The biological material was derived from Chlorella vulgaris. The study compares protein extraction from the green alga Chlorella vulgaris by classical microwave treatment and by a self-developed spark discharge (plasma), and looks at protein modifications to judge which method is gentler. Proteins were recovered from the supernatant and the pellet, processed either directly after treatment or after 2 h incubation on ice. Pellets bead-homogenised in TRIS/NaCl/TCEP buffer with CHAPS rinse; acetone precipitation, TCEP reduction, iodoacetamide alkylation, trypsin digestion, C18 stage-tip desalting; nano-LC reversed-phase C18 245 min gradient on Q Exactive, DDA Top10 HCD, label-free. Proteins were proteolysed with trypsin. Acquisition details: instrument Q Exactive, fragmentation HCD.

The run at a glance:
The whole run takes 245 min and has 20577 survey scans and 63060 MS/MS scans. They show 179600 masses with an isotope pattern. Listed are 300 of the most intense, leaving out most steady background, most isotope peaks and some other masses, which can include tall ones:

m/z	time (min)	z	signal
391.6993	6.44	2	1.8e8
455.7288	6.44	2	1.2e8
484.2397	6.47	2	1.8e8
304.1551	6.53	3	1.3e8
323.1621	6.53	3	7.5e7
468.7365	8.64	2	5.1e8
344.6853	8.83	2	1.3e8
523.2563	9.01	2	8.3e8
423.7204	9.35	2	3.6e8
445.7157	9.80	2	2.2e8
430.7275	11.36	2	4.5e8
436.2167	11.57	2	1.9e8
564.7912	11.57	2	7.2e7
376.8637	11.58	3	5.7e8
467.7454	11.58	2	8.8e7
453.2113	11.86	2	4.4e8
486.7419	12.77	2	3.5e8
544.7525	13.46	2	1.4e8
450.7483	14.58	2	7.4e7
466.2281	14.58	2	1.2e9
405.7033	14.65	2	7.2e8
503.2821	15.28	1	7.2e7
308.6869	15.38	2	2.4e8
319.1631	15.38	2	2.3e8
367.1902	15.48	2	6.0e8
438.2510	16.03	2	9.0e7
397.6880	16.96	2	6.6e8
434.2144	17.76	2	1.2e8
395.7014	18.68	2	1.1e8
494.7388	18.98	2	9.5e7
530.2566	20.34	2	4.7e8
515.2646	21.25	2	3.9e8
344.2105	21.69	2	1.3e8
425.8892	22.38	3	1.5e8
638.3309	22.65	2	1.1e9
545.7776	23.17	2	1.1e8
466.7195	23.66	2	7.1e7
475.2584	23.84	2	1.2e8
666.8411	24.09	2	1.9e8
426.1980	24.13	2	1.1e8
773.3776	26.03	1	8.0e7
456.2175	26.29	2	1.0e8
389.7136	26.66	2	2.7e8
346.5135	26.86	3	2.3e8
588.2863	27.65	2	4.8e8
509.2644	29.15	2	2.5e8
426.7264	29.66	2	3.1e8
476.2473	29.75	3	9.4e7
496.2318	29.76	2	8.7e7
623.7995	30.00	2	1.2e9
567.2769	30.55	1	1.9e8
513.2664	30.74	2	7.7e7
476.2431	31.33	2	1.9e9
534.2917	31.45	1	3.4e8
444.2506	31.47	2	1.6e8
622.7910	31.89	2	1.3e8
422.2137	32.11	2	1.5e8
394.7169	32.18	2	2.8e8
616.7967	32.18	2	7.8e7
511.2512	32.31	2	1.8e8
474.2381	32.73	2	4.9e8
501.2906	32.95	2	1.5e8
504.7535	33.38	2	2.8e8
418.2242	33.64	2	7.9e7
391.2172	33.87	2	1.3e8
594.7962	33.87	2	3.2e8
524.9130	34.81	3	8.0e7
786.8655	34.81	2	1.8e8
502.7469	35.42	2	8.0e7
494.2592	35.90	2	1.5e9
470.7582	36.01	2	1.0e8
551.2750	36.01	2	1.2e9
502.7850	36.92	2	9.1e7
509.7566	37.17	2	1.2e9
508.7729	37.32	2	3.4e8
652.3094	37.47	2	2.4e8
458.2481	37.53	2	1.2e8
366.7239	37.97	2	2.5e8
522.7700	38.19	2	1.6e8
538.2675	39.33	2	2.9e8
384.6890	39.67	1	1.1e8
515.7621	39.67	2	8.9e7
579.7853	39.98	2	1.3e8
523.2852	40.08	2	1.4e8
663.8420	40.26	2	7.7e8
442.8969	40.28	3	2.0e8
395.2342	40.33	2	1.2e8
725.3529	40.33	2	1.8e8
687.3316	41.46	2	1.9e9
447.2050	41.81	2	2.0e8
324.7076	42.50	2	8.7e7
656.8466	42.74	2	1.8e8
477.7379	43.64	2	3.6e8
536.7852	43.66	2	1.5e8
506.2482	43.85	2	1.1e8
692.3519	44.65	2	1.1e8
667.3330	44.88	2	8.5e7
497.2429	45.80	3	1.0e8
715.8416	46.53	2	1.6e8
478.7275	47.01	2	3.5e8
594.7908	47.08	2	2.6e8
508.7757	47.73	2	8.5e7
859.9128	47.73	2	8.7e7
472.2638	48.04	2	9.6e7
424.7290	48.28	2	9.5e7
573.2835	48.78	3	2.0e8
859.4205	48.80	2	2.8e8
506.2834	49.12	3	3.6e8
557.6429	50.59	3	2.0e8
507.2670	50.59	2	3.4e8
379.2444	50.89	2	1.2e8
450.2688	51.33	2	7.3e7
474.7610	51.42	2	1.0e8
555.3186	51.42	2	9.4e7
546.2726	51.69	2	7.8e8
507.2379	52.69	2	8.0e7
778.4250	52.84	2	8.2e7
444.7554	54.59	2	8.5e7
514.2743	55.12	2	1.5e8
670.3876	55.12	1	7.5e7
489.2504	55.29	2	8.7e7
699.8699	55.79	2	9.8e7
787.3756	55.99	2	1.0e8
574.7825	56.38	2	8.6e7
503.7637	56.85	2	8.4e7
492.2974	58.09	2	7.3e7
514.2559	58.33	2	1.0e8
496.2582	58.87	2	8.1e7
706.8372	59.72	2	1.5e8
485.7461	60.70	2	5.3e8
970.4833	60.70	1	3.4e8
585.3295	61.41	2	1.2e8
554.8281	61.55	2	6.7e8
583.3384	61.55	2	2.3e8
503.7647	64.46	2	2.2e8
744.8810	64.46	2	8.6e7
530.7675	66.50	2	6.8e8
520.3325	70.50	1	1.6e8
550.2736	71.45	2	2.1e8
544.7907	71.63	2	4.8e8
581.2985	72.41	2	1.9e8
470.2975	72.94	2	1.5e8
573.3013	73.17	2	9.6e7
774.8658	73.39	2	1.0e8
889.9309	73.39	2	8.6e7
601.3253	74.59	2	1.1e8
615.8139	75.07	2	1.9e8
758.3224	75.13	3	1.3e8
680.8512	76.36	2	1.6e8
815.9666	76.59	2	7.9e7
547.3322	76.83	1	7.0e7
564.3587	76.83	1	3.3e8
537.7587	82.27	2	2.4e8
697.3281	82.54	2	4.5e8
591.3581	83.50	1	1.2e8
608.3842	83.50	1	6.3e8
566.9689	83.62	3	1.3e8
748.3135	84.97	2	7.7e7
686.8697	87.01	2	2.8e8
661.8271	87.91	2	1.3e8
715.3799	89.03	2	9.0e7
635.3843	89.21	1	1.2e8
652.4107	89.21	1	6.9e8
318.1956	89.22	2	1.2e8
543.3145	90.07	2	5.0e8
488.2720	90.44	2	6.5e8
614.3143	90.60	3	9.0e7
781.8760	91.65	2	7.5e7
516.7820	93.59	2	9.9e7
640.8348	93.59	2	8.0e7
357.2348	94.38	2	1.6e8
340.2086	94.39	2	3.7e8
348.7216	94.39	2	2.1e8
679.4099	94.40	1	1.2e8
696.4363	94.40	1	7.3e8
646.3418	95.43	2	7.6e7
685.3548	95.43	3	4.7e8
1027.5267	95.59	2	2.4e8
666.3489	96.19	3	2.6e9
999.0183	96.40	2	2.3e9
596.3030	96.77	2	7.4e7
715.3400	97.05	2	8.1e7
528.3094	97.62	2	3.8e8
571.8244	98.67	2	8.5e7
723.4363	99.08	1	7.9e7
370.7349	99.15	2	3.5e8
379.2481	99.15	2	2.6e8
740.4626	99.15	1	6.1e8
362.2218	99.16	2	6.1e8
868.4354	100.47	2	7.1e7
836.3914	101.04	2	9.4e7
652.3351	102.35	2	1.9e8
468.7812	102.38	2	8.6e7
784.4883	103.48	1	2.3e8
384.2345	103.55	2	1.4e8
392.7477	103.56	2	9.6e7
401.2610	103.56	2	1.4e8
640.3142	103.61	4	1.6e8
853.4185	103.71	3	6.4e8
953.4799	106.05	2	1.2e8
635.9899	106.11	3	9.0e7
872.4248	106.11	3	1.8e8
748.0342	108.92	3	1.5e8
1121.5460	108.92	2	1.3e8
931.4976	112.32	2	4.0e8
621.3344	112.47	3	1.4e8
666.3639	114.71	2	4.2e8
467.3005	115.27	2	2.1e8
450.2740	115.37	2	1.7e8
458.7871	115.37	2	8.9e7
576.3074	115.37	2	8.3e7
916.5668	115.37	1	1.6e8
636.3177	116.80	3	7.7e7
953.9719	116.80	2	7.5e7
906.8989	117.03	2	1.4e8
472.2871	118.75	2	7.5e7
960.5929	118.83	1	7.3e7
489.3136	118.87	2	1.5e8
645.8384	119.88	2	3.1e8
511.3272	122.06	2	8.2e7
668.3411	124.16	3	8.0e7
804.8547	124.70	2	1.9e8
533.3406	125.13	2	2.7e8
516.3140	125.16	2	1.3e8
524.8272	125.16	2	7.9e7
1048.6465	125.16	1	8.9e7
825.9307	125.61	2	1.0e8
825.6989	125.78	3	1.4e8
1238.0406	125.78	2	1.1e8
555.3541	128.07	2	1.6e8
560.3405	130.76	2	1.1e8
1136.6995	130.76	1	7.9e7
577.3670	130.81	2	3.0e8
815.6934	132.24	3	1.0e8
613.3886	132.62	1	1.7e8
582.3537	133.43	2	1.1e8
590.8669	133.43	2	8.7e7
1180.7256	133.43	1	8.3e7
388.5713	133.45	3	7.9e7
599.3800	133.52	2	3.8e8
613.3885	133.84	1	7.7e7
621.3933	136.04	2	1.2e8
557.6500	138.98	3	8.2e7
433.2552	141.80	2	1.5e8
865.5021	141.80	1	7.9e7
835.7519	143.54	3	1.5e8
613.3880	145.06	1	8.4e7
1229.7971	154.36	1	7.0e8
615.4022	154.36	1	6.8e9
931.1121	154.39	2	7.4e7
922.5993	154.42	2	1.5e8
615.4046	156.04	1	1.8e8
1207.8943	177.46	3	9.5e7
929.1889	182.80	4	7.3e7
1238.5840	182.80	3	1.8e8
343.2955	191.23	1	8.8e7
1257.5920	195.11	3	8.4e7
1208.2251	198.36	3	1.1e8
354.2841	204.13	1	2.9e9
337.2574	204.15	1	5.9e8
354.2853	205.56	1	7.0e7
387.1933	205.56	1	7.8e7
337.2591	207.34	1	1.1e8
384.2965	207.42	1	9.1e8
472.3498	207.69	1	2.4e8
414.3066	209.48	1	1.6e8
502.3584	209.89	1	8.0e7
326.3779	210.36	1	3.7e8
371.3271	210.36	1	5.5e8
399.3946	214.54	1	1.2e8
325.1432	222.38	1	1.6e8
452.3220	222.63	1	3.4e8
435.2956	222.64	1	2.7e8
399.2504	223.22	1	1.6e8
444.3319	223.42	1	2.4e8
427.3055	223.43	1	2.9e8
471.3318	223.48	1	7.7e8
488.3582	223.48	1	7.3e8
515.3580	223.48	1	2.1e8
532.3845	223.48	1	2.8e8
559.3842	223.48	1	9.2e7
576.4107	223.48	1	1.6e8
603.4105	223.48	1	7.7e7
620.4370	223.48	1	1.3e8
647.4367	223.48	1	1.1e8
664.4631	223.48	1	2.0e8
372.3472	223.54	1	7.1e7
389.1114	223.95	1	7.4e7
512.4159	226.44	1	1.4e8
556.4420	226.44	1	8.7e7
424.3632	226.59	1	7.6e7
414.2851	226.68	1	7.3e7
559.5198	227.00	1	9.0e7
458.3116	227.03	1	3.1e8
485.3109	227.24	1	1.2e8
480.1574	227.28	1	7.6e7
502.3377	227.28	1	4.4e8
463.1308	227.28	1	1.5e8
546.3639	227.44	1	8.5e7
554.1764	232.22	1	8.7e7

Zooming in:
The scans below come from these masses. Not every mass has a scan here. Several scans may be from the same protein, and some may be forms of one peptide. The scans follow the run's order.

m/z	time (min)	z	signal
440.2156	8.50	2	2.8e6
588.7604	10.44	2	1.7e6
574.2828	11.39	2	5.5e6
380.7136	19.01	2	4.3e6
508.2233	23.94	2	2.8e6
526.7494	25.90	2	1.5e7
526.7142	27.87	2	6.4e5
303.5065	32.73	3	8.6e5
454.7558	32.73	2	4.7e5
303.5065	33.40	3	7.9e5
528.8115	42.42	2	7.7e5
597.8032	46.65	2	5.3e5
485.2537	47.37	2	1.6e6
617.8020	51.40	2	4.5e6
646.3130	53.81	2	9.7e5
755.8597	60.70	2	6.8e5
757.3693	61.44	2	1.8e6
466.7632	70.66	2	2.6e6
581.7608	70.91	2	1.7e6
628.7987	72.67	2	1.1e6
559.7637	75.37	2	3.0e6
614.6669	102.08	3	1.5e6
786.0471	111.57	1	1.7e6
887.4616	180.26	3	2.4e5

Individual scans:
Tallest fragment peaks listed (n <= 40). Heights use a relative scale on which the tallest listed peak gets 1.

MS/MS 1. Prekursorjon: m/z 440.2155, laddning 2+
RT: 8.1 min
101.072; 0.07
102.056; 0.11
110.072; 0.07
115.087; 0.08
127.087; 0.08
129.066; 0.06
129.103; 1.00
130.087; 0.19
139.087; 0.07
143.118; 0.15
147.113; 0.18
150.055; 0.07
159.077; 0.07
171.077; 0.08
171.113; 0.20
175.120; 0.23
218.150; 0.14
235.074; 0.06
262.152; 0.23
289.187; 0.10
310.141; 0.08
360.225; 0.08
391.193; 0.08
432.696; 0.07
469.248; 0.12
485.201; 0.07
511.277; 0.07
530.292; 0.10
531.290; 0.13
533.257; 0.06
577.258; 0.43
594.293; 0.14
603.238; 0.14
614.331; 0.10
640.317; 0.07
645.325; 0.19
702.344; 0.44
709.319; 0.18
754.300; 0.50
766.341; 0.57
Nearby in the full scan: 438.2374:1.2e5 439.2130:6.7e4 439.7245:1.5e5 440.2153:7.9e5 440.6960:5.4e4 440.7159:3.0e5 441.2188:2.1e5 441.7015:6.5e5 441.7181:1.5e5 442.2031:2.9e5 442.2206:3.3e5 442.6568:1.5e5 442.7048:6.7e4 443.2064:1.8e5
Annotated peaks:
- y1-H2O, 129.103
- y1-NH3, 130.087
- a2, 143.118
- y1, 147.113
- b2, 171.113
- y2, 218.150
- y3, 289.187
- y4, 360.225
- y6-CH4SO, 530.292
- y6, 594.293
- y7-CH4SO, 645.325
- y8-CH4SO, 702.344
- y7, 709.319
- y8, 766.341
Peptide: LGDSM[+15.9949]AAAK
Confidence: 99%
Protein: Uncharacterized protein (D9Q98_001862, A0A9D4TV81)

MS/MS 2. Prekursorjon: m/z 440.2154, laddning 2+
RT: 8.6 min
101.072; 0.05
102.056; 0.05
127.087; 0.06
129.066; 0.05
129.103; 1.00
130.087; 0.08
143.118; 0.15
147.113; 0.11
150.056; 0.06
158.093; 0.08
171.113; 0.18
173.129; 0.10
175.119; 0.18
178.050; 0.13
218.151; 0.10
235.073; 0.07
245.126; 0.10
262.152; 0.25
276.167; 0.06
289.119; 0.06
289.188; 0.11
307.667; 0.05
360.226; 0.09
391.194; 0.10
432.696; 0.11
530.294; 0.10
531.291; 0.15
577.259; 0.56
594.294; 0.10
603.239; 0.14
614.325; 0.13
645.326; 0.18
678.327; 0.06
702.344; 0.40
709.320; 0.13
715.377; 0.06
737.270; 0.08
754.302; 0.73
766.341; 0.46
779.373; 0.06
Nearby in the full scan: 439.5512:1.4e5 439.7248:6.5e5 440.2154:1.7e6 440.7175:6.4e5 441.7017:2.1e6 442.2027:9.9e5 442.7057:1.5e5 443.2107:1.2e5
The same precursor as scan 1. Recurring here: scan 1's b2, y1, y2, y3, y4, y6, y7 and y8.
Annotated peaks:
- y1-H2O, 129.103
- y1-NH3, 130.087
- a2, 143.118
- y1, 147.113
- b2, 171.113
- y2, 218.151
- y3, 289.188
- y4, 360.226
- y6-CH4SO, 530.294
- y6, 594.294
- y7-CH4SO, 645.326
- y8-CH4SO, 702.344
- y7, 709.320
- y8, 766.341
Peptide: LGDSM[+15.9949]AAAK
Confidence: 99%
Protein: Uncharacterized protein (D9Q98_001862, A0A9D4TV81)

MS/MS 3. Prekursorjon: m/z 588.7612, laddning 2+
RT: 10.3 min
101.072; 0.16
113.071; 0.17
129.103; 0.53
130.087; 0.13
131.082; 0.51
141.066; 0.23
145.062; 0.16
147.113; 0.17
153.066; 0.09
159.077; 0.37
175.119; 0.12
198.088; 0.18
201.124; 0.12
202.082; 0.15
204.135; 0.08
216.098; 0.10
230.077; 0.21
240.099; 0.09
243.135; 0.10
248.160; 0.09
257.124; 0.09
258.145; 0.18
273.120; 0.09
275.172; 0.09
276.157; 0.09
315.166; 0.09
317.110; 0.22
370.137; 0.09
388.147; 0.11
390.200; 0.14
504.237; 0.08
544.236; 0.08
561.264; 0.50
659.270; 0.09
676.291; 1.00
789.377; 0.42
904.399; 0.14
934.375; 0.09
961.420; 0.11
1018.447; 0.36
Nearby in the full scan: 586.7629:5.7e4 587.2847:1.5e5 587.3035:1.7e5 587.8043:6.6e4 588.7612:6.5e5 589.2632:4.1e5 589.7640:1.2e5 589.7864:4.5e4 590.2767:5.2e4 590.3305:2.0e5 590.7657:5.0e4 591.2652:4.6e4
Annotated peaks:
- y1-H2O, 129.103
- y1-NH3, 130.087
- a2, 131.082
- b2-H2O, 141.066
- internal-SG, 145.062
- y1, 147.113
- b2, 159.077
- b3-H2O, 198.088
- internal-SGG, 202.082
- b3, 216.098
- internal-GGD, 230.077
- y2-H2O, 258.145
- b4, 273.120
- y2, 276.157
- internal-SGGD, 317.110
- b5-H2O, 370.137
- b5, 388.147
- y3, 390.200
- y4, 504.237
- y5-NH3, 544.236
- y5, 561.264
- y6-NH3, 659.270
- y6, 676.291
- y7, 789.377
- y8, 904.399
- y9, 961.420
- y10, 1018.447
Peptide: ASGGDLN[+0.9840]GNNEK
Confidence: 99%
Protein: Uncharacterized protein (D9Q98_001862, A0A9D4TV81)

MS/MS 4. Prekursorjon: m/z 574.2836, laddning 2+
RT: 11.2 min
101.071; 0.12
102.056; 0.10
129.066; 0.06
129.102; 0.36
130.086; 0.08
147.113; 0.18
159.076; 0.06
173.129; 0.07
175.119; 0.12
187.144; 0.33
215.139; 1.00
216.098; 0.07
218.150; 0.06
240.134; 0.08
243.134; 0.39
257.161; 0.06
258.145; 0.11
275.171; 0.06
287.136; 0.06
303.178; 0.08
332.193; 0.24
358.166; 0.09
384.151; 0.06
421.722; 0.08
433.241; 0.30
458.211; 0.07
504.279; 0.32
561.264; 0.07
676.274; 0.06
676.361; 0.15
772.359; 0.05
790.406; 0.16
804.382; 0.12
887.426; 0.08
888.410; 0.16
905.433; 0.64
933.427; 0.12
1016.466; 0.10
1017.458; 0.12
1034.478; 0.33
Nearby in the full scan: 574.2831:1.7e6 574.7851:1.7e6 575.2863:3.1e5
Annotated peaks:
- imm. Q, 101.071
- imm. E, 102.056
- y1-H2O, 129.102
- y1-NH3, 130.086
- y1, 147.113
- internal-TG, 159.076
- a2, 215.139
- internal-NT, 216.098
- b2, 243.134
- y2-H2O, 257.161
- y2-NH3, 258.145
- y2, 275.171
- internal-NTA, 287.136
- y3, 332.193
- b3, 358.166
- y4, 433.241
- y5, 504.279
- y7, 676.361
- y8, 790.406
- y9-H2O, 887.426
- y9-NH3, 888.410
- y9, 905.433
- y10-H2O, 1016.466
- y10-NH3, 1017.458
- y10, 1034.478
Peptide: IEDNTAATGQK
Confidence: 99%
Protein: Cyanate hydratase (CYN, A0A9D4YXQ2)

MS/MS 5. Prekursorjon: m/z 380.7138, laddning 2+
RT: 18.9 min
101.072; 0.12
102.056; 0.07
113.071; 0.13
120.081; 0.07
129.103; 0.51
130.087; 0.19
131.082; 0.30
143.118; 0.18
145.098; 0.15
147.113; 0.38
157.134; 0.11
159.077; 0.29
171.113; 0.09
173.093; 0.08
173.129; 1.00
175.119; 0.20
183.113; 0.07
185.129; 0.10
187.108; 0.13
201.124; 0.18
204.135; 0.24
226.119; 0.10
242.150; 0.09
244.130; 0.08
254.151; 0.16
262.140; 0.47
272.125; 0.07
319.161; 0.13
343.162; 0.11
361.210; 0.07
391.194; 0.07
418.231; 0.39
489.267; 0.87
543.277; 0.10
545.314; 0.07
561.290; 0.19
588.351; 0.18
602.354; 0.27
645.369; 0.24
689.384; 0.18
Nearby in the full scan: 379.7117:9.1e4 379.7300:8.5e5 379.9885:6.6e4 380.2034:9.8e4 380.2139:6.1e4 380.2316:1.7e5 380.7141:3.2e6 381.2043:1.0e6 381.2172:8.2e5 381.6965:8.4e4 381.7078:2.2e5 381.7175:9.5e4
Annotated peaks:
- y1-H2O, 129.103
- y1-NH3, 130.087
- internal-GI-CO, 143.118
- y1, 147.113
- internal-LA-CO, 157.134
- internal-GI, 171.113
- a2, 173.129
- b2-H2O, 183.113
- internal-LA, 185.129
- b2, 201.124
- internal-LAG, 242.150
- y2-H2O, 244.130
- b3-H2O, 254.151
- y2, 262.140
- y3, 319.161
- internal-GIGD, 343.162
- y5, 489.267
- y6-NH3, 543.277
Peptide: SLAGIGDK
Confidence: 85%
Protein: F-box domain-containing protein (D9Q98_001570, A0A9D4TUP2)

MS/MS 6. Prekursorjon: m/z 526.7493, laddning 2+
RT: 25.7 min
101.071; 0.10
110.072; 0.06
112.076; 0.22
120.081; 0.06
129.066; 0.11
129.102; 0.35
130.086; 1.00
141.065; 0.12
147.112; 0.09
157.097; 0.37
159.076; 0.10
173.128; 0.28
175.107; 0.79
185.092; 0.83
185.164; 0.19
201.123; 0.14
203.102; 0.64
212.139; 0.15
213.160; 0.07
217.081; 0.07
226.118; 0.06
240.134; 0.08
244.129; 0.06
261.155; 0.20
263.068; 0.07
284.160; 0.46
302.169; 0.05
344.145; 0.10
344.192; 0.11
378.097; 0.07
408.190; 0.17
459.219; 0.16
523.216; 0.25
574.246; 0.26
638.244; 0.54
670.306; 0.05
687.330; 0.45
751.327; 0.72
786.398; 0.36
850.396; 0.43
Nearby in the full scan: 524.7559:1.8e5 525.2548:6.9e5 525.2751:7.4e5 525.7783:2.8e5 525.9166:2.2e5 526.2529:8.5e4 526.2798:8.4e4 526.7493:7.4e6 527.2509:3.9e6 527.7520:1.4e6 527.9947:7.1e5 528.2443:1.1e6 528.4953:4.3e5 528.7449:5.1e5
Annotated peaks:
- y1-H2O, 129.102
- y1-NH3, 130.086
- y1, 147.112
- internal-TV-CO, 173.128
- a2, 175.107
- b2-H2O, 185.092
- internal-VL-CO, 185.164
- internal-TV, 201.123
- b2, 203.102
- internal-VL, 213.160
- y2-NH3, 244.129
- y2, 261.155
- internal-DM[+15.9949], 263.068
- b3-H2O, 284.160
- b3, 302.169
- internal-LDD, 344.145
- y3-CH4SO, 344.192
- internal-DDM[+15.9949], 378.097
- y3, 408.190
- y4-CH4SO, 459.219
- y4, 523.216
- y5-CH4SO, 574.246
- y5, 638.244
- y6-CH4SO, 687.330
- y6, 751.327
- y7-CH4SO, 786.398
- y7, 850.396
Peptide: TTVLDDM[+15.9949]NK
Confidence: 99%
Protein: Uncharacterized protein (D9Q98_001862, A0A9D4TV81)

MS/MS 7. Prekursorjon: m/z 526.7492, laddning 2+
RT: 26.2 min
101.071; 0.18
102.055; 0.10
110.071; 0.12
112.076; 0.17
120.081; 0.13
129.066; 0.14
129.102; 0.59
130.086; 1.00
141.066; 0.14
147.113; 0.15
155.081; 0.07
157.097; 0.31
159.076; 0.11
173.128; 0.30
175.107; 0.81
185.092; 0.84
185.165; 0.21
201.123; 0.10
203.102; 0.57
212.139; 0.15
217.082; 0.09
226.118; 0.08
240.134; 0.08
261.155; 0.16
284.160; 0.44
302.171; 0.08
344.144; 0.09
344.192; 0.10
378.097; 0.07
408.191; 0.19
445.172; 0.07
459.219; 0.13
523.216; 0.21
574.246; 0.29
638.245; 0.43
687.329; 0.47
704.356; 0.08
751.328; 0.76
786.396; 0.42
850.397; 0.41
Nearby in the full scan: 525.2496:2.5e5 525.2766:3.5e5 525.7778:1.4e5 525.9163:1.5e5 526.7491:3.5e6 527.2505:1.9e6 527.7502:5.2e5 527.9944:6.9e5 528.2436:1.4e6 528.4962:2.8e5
Same precursor as scan 6. Shared peaks include scan 6's b3, y1, y2, y3, y4, y5, y6 and y7.
Annotated peaks:
- y1-H2O, 129.102
- y1-NH3, 130.086
- y1, 147.113
- internal-TV-CO, 173.128
- a2, 175.107
- b2-H2O, 185.092
- internal-TV, 201.123
- b2, 203.102
- y2, 261.155
- b3-H2O, 284.160
- b3, 302.171
- internal-LDD, 344.144
- y3-CH4SO, 344.192
- internal-DDM[+15.9949], 378.097
- y3, 408.191
- y4-CH4SO, 459.219
- y4, 523.216
- y5-CH4SO, 574.246
- y5, 638.245
- y6-CH4SO, 687.329
- y6, 751.328
- y7-CH4SO, 786.396
- y7, 850.397
Peptide: TTVLDDM[+15.9949]NK
Confidence: 99%
Protein: Uncharacterized protein (D9Q98_001862, A0A9D4TV81)

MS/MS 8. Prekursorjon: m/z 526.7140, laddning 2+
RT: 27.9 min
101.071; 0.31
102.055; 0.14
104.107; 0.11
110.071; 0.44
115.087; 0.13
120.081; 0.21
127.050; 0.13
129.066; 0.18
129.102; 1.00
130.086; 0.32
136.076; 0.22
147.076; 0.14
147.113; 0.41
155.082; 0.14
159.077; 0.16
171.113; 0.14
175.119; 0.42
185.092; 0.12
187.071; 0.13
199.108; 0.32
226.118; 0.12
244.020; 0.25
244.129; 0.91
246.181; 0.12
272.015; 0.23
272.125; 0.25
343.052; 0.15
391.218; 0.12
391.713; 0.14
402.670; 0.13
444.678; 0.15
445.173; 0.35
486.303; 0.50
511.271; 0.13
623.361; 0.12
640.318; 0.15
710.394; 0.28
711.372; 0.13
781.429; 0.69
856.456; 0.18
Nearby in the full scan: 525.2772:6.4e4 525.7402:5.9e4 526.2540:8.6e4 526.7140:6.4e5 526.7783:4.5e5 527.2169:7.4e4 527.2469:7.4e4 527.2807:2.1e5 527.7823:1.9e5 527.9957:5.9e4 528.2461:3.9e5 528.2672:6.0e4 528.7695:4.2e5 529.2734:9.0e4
Annotated peaks: none
Peptide: unassigned

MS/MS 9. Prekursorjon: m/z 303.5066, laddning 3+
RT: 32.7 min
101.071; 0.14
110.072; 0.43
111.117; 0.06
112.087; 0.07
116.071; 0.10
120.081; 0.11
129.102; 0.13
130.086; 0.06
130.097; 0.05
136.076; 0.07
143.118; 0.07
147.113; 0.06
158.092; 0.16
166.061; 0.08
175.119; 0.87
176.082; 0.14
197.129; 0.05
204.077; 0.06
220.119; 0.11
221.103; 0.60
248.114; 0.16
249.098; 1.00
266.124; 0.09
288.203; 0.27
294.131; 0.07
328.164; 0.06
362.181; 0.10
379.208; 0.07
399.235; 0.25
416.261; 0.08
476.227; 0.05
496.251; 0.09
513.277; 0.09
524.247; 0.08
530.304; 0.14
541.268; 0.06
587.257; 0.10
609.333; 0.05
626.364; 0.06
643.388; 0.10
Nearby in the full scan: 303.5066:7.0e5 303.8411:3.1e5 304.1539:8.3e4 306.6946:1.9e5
Annotated peaks:
- a1, 101.071
- imm. H, 110.072
- imm. R-NH3, 112.087
- y1-NH3, 158.092
- y1, 175.119
- b2-H2O, 248.114
- b2-NH3, 249.098
- b2, 266.124
- y2, 288.203
- b3-NH3, 362.181
- b3, 379.208
- y3-NH3, 399.235
- y3, 416.261
- b4-NH3, 476.227
- y4-NH3, 513.277
- y4, 530.304
- y5-NH3, 626.364
- y5, 643.388
Peptide: QHINQLR
Confidence: 99%
Protein: Uncharacterized protein (D9Q98_001862, A0A9D4TV81)

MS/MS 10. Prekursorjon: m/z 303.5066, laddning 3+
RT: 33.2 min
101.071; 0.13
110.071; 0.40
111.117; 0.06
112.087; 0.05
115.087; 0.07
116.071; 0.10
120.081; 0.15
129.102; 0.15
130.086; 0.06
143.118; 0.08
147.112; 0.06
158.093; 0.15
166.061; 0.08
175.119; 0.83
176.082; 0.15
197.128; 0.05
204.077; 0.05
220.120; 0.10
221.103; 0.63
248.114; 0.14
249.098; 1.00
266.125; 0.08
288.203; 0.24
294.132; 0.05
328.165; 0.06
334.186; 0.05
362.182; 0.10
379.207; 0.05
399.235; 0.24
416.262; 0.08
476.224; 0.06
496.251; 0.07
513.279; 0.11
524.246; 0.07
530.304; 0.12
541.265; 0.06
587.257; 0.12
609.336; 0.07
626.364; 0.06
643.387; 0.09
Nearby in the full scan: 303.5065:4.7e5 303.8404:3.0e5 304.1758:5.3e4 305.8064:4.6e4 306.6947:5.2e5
The same precursor as scan 9. The peaks in common include scan 9's b2, b3, y1, y2, y3, y4 and y5.
Annotated peaks:
- a1, 101.071
- imm. H, 110.071
- imm. R-NH3, 112.087
- y1-NH3, 158.093
- y1, 175.119
- b2-H2O, 248.114
- b2-NH3, 249.098
- b2, 266.125
- y2, 288.203
- b3-NH3, 362.182
- b3, 379.207
- y3-NH3, 399.235
- y3, 416.262
- b4-NH3, 476.224
- y4-NH3, 513.279
- y4, 530.304
- y5-NH3, 626.364
- y5, 643.387
Peptide: QHINQLR
Confidence: 99%
Protein: Uncharacterized protein (D9Q98_001862, A0A9D4TV81)

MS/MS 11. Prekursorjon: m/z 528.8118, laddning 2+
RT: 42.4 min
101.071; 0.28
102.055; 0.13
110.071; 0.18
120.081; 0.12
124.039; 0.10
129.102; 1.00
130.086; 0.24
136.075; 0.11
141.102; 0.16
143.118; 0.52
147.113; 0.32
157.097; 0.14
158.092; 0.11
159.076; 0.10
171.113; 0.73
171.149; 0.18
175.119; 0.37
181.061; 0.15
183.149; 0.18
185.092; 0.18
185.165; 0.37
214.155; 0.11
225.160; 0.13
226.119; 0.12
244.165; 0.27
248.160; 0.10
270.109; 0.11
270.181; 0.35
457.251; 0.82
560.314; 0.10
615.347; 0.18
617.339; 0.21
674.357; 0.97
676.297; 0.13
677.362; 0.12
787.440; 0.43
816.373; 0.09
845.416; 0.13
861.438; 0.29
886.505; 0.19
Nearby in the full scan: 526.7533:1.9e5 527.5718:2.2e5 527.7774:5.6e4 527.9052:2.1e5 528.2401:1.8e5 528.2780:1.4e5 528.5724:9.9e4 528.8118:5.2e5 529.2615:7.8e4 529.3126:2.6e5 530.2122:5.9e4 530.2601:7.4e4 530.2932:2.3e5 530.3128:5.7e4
Annotated peaks:
- a2, 143.118
- y1-NH3, 158.092
- b2, 171.113
- y1, 175.119
- b3, 270.181
- y6, 560.314
- y7, 617.339
- y8, 674.357
- y9, 787.440
- y10, 886.505
Peptide: AVVIGGTGAVGR
Confidence: 99%
Protein: NAD(P)-binding domain-containing protein (D9Q98_000204, A0A9D4Z1Z3)

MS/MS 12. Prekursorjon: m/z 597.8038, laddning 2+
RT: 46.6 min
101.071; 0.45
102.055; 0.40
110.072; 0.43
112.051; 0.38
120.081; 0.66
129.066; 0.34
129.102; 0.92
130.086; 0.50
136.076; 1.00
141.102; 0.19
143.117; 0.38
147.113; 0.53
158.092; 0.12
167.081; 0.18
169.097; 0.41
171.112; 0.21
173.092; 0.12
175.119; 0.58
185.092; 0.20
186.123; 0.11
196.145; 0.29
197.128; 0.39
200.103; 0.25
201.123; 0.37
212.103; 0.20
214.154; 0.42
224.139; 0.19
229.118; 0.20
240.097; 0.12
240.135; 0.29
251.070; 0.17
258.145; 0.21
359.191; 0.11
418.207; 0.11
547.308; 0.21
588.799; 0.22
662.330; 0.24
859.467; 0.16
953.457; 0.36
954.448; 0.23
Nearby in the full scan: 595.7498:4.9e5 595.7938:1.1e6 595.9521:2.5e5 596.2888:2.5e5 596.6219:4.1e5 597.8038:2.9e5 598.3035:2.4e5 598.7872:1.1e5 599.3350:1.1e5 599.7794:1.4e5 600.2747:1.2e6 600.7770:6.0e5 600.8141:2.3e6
Annotated peaks:
- a1, 101.071
- imm. E, 102.055
- y1-H2O, 129.102
- y1-NH3, 130.086
- imm. Y, 136.076
- y1, 147.113
- a2, 214.154
- b2-H2O, 224.139
- y2-H2O, 258.145
- y3-H2O, 359.191
- y5, 547.308
- precursor-H2O++, 588.799
- y6, 662.330
- y8, 953.457
Peptide: QIYQDLGTEK
Confidence: 90%
Protein: UDP-glucose 6-dehydrogenase (D9Q98_001018, A0A9D4Z271)

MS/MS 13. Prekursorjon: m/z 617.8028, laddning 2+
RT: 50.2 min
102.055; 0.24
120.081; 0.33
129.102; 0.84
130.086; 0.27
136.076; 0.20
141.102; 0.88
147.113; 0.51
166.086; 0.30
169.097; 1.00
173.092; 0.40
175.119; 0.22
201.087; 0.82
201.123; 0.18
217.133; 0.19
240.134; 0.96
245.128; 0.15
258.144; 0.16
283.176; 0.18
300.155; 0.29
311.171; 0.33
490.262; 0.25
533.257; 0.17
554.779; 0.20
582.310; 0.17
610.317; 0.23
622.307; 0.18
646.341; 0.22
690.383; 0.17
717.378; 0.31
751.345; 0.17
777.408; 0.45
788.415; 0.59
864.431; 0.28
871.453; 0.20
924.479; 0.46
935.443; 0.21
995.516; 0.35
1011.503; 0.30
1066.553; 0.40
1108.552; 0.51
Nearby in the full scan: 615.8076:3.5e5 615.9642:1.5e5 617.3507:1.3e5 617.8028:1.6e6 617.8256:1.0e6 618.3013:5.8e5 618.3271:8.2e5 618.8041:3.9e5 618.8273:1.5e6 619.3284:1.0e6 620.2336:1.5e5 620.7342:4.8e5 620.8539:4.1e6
Annotated peaks:
- imm. E, 102.055
- y1-H2O, 129.102
- y1-NH3, 130.086
- y1, 147.113
- a2, 173.092
- b2, 201.087
- y2-H2O, 258.144
- b3, 300.155
- y5, 533.257
- y6, 646.341
- y7, 717.378
- y8, 788.415
- y9-CH4SO, 871.453
- y9, 935.443
Peptide: AEVM[+15.9949]AALDAAEK
Confidence: 99%
Protein: Uncharacterized protein (D9Q98_001862, A0A9D4TV81)
Apparently also in the isolation window: APAAFSSLGTNAK [z=2] - b2 169.097, b3 240.134, b4 311.171, y5 490.262, y8 777.408, y9 924.479, y10 995.516, y11 1066.553

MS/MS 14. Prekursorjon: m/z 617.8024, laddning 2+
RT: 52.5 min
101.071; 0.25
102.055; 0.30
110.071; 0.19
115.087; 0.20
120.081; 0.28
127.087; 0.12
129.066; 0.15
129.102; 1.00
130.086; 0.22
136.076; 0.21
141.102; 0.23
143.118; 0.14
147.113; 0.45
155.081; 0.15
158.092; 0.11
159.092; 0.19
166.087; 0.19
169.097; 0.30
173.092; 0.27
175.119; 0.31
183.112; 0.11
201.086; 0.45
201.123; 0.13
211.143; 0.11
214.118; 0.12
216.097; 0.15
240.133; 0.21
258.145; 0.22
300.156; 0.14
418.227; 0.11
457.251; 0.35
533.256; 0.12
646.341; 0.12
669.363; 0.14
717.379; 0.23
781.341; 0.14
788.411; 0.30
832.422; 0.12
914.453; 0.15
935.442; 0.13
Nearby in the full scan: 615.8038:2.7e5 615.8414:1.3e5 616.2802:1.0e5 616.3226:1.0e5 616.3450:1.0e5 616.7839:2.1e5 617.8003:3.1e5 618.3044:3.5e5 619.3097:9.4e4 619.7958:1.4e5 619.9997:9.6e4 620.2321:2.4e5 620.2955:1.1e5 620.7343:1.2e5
Same precursor as scan 13, but 2 min later. The peaks in common include scan 13's b2, b3, y1, y5, y6, y7, y8 and y9.
Annotated peaks:
- imm. E, 102.055
- y1-H2O, 129.102
- y1-NH3, 130.086
- y1, 147.113
- a2, 173.092
- b2, 201.086
- y2-H2O, 258.145
- b3, 300.156
- y4, 418.227
- y5, 533.256
- y6, 646.341
- y7, 717.379
- y8, 788.411
- y9, 935.442
Peptide: AEVM[+15.9949]AALDAAEK
Confidence: 99%
Protein: Uncharacterized protein (D9Q98_001862, A0A9D4TV81)

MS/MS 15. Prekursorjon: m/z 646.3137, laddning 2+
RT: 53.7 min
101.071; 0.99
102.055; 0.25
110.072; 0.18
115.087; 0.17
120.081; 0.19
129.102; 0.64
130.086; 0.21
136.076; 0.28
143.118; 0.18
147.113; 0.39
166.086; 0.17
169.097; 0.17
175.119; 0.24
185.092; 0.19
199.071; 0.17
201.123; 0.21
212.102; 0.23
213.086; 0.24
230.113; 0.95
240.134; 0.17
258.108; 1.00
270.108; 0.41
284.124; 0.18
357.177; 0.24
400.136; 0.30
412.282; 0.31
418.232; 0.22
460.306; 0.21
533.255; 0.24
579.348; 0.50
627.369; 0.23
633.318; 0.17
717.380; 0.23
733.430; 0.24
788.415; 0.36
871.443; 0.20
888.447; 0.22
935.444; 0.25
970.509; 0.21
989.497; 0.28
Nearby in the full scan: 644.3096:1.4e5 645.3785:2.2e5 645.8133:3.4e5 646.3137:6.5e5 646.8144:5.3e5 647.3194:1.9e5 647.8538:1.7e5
Against scan 13, this peptide measures about 57.02 Da heavier. The peaks in common include scan 13's y1, y5, y7, y8 and y9. Moved by the same mass: that scan's b2 to 258.108, b3 to 357.177.
Annotated peaks:
- a1, 101.071
- imm. E, 102.055
- y1-H2O, 129.102
- y1-NH3, 130.086
- y1, 147.113
- a2, 230.113
- b2, 258.108
- b3, 357.177
- y4, 418.232
- y5, 533.255
- y7, 717.380
- y8, 788.415
- y9, 935.444
Peptide: [+57.0215]-AEVM[+15.9949]AALDAAEK
Confidence: 60%
Other possibilities: AE[+57.0215]VM[+15.9949]AALDAAEK (10%)
These differ only in where the modification sits.
Protein: Uncharacterized protein (D9Q98_001862, A0A9D4TV81), if the peptide is right

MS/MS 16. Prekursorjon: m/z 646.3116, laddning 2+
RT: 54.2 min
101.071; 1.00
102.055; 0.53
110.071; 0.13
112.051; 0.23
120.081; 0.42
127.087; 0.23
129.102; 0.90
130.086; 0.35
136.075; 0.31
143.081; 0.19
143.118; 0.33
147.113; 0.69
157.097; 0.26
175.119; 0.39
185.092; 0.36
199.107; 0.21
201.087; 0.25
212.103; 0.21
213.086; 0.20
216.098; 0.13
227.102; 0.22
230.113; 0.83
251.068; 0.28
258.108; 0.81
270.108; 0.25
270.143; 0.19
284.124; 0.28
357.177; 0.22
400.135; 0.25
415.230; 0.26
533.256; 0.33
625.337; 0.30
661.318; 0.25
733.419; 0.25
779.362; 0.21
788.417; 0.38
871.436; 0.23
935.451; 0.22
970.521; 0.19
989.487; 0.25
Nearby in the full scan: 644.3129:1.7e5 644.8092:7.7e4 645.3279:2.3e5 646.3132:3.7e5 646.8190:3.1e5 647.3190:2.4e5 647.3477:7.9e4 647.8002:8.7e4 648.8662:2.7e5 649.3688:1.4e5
Annotated peaks:
- a1, 101.071
- imm. E, 102.055
- y1-H2O, 129.102
- y1-NH3, 130.086
- y1, 147.113
- a2, 230.113
- b2, 258.108
- b3, 357.177
- y5, 533.256
- y8, 788.417
- y9, 935.451
- y10-CH4SO, 970.521
Peptide: [+57.0215]-AEVM[+15.9949]AALDAAEK
Confidence: 30%
Other possibilities: AE[+57.0215]VM[+15.9949]AALDAAEK (5%)
These differ only in where the modification sits.
Protein: Uncharacterized protein (D9Q98_001862, A0A9D4TV81), if the peptide is right

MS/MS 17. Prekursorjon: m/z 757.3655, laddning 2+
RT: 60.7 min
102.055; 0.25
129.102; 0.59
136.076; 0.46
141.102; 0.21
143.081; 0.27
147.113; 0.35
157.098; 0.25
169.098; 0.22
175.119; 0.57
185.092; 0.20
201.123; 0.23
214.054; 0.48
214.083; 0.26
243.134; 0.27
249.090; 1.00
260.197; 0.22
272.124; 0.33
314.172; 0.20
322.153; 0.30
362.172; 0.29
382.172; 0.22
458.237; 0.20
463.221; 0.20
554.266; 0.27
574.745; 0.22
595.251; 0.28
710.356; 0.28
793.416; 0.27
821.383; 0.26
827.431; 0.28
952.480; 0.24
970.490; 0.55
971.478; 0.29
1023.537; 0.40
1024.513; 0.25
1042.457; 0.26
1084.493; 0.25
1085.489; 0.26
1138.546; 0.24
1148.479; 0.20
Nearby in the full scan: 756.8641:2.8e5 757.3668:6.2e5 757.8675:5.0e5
Annotated peaks:
- imm. Y, 136.076
- y1, 175.119
- b3-H2O, 214.083
- y7, 793.416
Peptide: SGSAADTQAVADYVR with an M+3 precursor
Confidence: 45%
Protein: proteasome endopeptidase complex (D9Q98_009743, A0A9D4TEW0), if the peptide is right

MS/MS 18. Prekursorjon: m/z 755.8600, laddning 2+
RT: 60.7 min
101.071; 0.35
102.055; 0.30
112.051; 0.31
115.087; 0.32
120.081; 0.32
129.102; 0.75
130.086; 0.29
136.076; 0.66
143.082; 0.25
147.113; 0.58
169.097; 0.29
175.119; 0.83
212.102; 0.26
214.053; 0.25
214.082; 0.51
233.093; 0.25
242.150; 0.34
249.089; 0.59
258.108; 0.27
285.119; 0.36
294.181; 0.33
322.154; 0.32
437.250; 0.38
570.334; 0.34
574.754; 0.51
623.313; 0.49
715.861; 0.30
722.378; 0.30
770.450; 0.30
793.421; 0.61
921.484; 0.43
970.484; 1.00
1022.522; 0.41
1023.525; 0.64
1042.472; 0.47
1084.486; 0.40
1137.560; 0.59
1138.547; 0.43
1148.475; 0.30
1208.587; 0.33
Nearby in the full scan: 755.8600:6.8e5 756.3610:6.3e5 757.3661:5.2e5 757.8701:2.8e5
Annotated peaks:
- imm. Q, 101.071
- imm. Y, 136.076
- y1, 175.119
- b3-H2O, 214.082
- internal-AVA, 242.150
- internal-AAD, 258.108
- b4-H2O, 285.119
- y3, 437.250
- y5, 623.313
- y6, 722.378
- y7, 793.421
- y8, 921.484
- y9, 1022.522
- y10, 1137.560
- y11, 1208.587
Peptide: SGSAADTQAVADYVR
Confidence: 99%
Protein: proteasome endopeptidase complex (D9Q98_009743, A0A9D4TEW0)

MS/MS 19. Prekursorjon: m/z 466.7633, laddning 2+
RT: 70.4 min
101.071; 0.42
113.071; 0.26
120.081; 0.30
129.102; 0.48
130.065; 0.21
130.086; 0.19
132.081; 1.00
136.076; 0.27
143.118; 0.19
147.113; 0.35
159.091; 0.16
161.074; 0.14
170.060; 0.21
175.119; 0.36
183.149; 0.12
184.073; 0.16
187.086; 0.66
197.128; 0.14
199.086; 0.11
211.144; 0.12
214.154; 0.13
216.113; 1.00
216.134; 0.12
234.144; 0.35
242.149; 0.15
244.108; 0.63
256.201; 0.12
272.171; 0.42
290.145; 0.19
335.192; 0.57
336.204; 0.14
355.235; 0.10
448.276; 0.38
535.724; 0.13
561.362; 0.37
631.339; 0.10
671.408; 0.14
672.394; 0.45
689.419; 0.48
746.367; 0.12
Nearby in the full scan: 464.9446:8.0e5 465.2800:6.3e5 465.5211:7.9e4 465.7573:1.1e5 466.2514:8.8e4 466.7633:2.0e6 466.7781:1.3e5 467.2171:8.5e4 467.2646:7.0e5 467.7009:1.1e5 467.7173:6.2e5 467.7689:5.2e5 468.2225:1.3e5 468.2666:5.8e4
Annotated peaks:
- imm. Q, 101.071
- y1-H2O, 129.102
- y1-NH3, 130.086
- y1, 147.113
- imm. W, 159.091
- internal-QL-CO, 214.154
- a2, 216.113
- y2-H2O, 216.134
- y2, 234.144
- internal-QL, 242.149
- b2, 244.108
- y3, 335.192
- y6-H2O++, 336.204
- internal-QLL, 355.235
- y4, 448.276
- y5, 561.362
- y6-H2O, 671.408
- y6-NH3, 672.394
- y6, 689.419
Peptide: GWQLLTSK
Confidence: 99%
Protein: Uncharacterized protein (D9Q98_001862, A0A9D4TV81)

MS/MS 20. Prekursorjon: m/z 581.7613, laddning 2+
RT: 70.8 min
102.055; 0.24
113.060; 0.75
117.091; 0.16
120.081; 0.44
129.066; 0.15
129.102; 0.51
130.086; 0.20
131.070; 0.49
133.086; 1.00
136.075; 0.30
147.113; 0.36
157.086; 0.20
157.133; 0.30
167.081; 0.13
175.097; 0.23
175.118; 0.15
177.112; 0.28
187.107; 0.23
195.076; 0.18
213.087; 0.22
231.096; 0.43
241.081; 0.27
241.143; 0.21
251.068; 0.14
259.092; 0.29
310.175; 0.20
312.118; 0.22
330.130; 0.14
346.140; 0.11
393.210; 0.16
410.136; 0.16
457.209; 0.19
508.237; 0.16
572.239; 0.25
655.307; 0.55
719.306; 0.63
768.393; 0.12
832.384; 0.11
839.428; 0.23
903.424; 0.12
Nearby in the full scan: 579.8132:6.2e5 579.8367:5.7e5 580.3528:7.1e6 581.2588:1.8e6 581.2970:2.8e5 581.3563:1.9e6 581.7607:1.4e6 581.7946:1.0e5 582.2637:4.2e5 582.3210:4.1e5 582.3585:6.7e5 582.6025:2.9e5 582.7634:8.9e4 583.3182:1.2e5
Annotated peaks:
- a1, 102.055
- imm. F, 120.081
- y1-H2O, 129.102
- y1-NH3, 130.086
- imm. Y, 136.075
- y1, 147.113
- a2, 231.096
- b2-H2O, 241.081
- b2, 259.092
- y2, 310.175
- b3-H2O, 312.118
- b3, 330.130
- y3-CH4SO, 393.210
- internal-FDM[+15.9949], 410.136
- y3, 457.209
- y4-CH4SO, 508.237
- y4, 572.239
- y5-CH4SO, 655.307
- y5, 719.306
- y6-CH4SO, 768.393
- y6, 832.384
- y7-CH4SO, 839.428
- y7, 903.424
Peptide: EEAIFDM[+15.9949]YK with an M+1 precursor
Confidence: 99%
Protein: Uncharacterized protein (D9Q98_001862, A0A9D4TV81)

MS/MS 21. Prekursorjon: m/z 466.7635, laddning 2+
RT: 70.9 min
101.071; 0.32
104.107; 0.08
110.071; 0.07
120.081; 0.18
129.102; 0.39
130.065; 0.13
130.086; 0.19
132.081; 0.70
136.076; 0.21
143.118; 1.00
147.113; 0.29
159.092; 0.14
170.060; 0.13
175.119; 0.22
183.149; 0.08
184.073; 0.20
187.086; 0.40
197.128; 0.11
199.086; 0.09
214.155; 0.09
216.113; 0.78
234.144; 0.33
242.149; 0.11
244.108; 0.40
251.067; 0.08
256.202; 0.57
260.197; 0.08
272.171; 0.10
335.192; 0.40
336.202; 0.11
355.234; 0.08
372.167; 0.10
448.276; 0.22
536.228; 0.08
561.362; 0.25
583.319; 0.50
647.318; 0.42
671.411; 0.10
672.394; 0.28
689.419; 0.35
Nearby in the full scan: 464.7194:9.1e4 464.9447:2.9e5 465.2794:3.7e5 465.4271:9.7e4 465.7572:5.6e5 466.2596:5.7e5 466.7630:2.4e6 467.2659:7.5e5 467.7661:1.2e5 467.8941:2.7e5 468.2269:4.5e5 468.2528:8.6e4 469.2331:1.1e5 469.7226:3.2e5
Same precursor as scan 19. Shared peaks include that scan's b2, y1, y2, y3, y4, y5 and y6.
Annotated peaks:
- imm. Q, 101.071
- y1-H2O, 129.102
- y1-NH3, 130.086
- y1, 147.113
- imm. W, 159.092
- a2, 216.113
- y2, 234.144
- b2, 244.108
- y3, 335.192
- internal-QLL, 355.234
- b3, 372.167
- y4, 448.276
- y5, 561.362
- y6-H2O, 671.411
- y6-NH3, 672.394
- y6, 689.419
Peptide: GWQLLTSK
Confidence: 99%
Protein: Uncharacterized protein (D9Q98_001862, A0A9D4TV81)

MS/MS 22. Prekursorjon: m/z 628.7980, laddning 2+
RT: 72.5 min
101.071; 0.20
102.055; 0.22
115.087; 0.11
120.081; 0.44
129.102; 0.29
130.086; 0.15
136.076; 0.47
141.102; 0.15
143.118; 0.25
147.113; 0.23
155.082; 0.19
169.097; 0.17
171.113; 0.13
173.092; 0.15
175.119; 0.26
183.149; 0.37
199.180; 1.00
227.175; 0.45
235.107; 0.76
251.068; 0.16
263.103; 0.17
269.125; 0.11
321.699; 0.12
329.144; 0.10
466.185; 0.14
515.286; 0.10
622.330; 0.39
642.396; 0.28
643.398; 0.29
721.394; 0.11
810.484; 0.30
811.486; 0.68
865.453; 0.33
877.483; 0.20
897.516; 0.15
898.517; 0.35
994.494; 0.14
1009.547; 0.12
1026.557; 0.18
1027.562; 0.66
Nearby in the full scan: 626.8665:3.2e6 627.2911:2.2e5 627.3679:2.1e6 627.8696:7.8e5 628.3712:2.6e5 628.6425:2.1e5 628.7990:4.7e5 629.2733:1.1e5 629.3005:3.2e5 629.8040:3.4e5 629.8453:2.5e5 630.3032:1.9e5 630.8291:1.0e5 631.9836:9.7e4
Annotated peaks:
- imm. E, 102.055
- imm. F, 120.081
- imm. Y, 136.076
- y1, 175.119
- a2, 235.107
- b2, 263.103
- y5, 622.330
- y6, 721.394
- y8, 865.453
- y9, 994.494
Peptide: DFEGSVGYINR
Confidence: 99%
Protein: cytochrome-b5 reductase (D9Q98_000556, A0A9D4Z1R7)

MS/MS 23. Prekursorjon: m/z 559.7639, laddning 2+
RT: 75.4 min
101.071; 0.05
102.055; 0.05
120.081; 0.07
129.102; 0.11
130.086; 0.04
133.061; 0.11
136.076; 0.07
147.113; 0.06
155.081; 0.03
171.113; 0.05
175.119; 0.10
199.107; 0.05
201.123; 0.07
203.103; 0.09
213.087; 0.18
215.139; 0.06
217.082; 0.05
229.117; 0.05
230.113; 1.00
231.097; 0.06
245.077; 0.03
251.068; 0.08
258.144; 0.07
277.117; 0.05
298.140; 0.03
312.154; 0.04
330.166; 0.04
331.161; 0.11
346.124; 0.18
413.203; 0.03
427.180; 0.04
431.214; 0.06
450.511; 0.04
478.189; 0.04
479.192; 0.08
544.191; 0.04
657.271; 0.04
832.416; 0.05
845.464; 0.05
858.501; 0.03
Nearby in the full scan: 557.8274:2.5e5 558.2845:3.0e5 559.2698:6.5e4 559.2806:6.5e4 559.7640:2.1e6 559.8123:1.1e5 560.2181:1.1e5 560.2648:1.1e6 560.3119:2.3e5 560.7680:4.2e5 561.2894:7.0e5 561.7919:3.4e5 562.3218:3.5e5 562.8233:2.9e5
Annotated peaks:
- imm. E, 102.055
- y1, 133.061
- internal-TP-CO, 171.113
- internal-TP, 199.107
- internal-LS, 201.123
- a2, 203.103
- b2-H2O, 213.087
- internal-IT, 215.139
- internal-SE, 217.082
- internal-DL, 229.117
- y2, 230.113
- b2, 231.097
- internal-ED, 245.077
- internal-LSE-H2O, 312.154
- internal-LSE, 330.166
- y3, 331.161
- b3, 346.124
- internal-SEIT, 431.214
- b6-H2O, 657.271
Peptide: TEDLSEITPN
Confidence: 99%
Protein: Uncharacterized protein (D9Q98_001862, A0A9D4TV81)

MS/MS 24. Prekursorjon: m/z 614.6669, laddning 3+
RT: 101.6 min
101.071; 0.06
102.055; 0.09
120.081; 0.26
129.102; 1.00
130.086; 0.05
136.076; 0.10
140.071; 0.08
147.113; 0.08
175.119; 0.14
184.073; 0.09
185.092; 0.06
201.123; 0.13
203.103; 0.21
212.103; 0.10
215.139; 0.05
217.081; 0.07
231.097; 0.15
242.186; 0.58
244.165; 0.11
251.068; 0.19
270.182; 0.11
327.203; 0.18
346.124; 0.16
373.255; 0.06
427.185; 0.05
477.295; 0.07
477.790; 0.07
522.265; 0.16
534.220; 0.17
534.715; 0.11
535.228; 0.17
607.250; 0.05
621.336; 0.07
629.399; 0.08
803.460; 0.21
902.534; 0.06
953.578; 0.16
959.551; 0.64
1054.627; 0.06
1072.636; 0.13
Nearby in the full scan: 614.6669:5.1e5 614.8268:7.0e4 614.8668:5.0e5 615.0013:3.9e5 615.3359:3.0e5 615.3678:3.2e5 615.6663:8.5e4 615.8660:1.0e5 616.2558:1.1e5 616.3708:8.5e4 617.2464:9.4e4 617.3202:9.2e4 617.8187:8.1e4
Against scan 23, this peptide measures about 723.47 Da heavier. Recurring here: that scan's b2 and b3. Moved by the same mass: that scan's y2 to 953.578 (y9 here), y3 to 1054.627 (y10 here).
Annotated peaks:
- imm. E, 102.055
- y1-H2O, 129.102
- y1-NH3, 130.086
- y1, 147.113
- a2, 203.103
- b2, 231.097
- y2, 244.165
- b3, 346.124
- y9++, 477.295
- y6, 629.399
- y9, 953.578
- y10, 1054.627
Peptide: TEDLSEITPNLSGLKPK
Confidence: 90%
Protein: Uncharacterized protein (D9Q98_001862, A0A9D4TV81)

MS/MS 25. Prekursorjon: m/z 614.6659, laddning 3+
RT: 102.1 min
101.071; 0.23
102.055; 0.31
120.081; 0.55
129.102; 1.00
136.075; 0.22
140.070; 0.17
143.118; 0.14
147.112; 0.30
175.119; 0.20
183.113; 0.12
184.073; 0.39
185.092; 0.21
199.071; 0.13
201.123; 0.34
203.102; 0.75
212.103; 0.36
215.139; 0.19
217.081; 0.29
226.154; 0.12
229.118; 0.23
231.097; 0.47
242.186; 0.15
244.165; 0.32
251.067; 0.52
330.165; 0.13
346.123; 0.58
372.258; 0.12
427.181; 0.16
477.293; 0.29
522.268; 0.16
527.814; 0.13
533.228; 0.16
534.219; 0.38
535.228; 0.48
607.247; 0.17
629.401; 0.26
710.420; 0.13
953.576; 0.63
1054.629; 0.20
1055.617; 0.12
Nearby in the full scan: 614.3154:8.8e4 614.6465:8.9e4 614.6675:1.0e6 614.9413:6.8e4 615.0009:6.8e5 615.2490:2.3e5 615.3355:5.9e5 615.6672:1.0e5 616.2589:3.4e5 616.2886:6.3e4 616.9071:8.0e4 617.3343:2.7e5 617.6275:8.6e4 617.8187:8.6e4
The same precursor as scan 24. The peaks in common include that scan's b2, b3, y1, y2, y6, y9, y9++ and y10.
Annotated peaks:
- imm. E, 102.055
- y1-H2O, 129.102
- y1, 147.112
- a2, 203.102
- y2-H2O, 226.154
- b2, 231.097
- y2, 244.165
- internal-LSE, 330.165
- b3, 346.123
- y3, 372.258
- y9++, 477.293
- y10++, 527.814
- y6, 629.401
- y9, 953.576
- y10, 1054.629
Peptide: TEDLSEITPNLSGLKPK
Confidence: 99%
Protein: Uncharacterized protein (D9Q98_001862, A0A9D4TV81)

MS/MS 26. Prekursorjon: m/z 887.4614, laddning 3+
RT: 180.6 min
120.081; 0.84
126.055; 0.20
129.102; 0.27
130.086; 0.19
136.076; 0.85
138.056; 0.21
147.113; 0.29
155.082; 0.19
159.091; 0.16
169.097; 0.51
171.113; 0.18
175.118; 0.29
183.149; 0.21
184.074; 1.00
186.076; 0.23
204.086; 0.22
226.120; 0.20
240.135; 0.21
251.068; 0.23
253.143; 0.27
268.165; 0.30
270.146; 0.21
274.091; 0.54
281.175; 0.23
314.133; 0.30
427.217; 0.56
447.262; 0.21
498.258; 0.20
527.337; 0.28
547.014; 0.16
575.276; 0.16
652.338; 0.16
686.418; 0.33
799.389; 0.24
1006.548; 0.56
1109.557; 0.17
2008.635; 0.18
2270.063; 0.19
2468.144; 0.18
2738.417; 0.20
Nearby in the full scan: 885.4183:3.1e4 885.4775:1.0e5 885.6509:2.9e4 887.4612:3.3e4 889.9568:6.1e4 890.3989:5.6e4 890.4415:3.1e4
Annotated peaks: none
Peptide: not identified

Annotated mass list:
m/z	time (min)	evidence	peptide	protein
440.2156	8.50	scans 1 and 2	LGDSM[+15.9949]AAAK	Uncharacterized protein (A0A9D4TV81)
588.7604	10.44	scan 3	ASGGDLN[+0.9840]GNNEK	Uncharacterized protein (A0A9D4TV81)
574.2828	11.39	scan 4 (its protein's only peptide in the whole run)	IEDNTAATGQK	CYN (rests on one peptide)
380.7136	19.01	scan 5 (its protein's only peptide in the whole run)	SLAGIGDK	F-box domain-containing protein (A0A9D4TUP2) (rests on one peptide)
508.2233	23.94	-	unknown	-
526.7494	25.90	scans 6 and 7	TTVLDDM[+15.9949]NK	Uncharacterized protein (A0A9D4TV81)
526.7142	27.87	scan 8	unknown	-
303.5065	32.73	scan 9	QHINQLR	Uncharacterized protein (A0A9D4TV81)
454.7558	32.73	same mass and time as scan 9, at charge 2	QHINQLR	Uncharacterized protein (A0A9D4TV81)
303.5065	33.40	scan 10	QHINQLR	Uncharacterized protein (A0A9D4TV81)
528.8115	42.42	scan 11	AVVIGGTGAVGR	NAD(P)-binding domain-containing protein (A0A9D4Z1Z3)
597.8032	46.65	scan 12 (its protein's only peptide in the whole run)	QIYQDLGTEK	UDP-glucose 6-dehydrogenase (A0A9D4Z271) (rests on one peptide)
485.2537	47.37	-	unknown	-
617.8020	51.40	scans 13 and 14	AEVM[+15.9949]AALDAAEK	Uncharacterized protein (A0A9D4TV81)
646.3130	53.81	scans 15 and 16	[+57.0215]-AEVM[+15.9949]AALDAAEK (uncertain)	Uncharacterized protein (A0A9D4TV81), if the peptide is right
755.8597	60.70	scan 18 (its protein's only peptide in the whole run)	SGSAADTQAVADYVR	proteasome endopeptidase complex (A0A9D4TEW0) (rests on one peptide)
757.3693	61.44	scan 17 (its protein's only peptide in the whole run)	SGSAADTQAVADYVR with an M+3 precursor (only a guess)	proteasome endopeptidase complex (A0A9D4TEW0), if the peptide is right (rests on one peptide)
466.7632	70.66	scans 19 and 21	GWQLLTSK	Uncharacterized protein (A0A9D4TV81)
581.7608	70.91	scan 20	EEAIFDM[+15.9949]YK with an M+1 precursor	Uncharacterized protein (A0A9D4TV81)
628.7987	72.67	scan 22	DFEGSVGYINR	cytochrome-b5 reductase (A0A9D4Z1R7)
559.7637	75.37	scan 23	TEDLSEITPN	Uncharacterized protein (A0A9D4TV81)
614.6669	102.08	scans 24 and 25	TEDLSEITPNLSGLKPK	Uncharacterized protein (A0A9D4TV81)
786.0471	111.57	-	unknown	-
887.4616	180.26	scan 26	unknown	-

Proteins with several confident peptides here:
- Scans 1, 2, 3, 6, 7, 9, 10, 13, 14, 19, 20, 21, 23, 24 and 25: 9 peptides of Uncharacterized protein (D9Q98_001862, A0A9D4TV81). These scans cover residues 130-170, 188-212 and 215-231 of its 233 residues. Scans 15 and 16 may belong here too.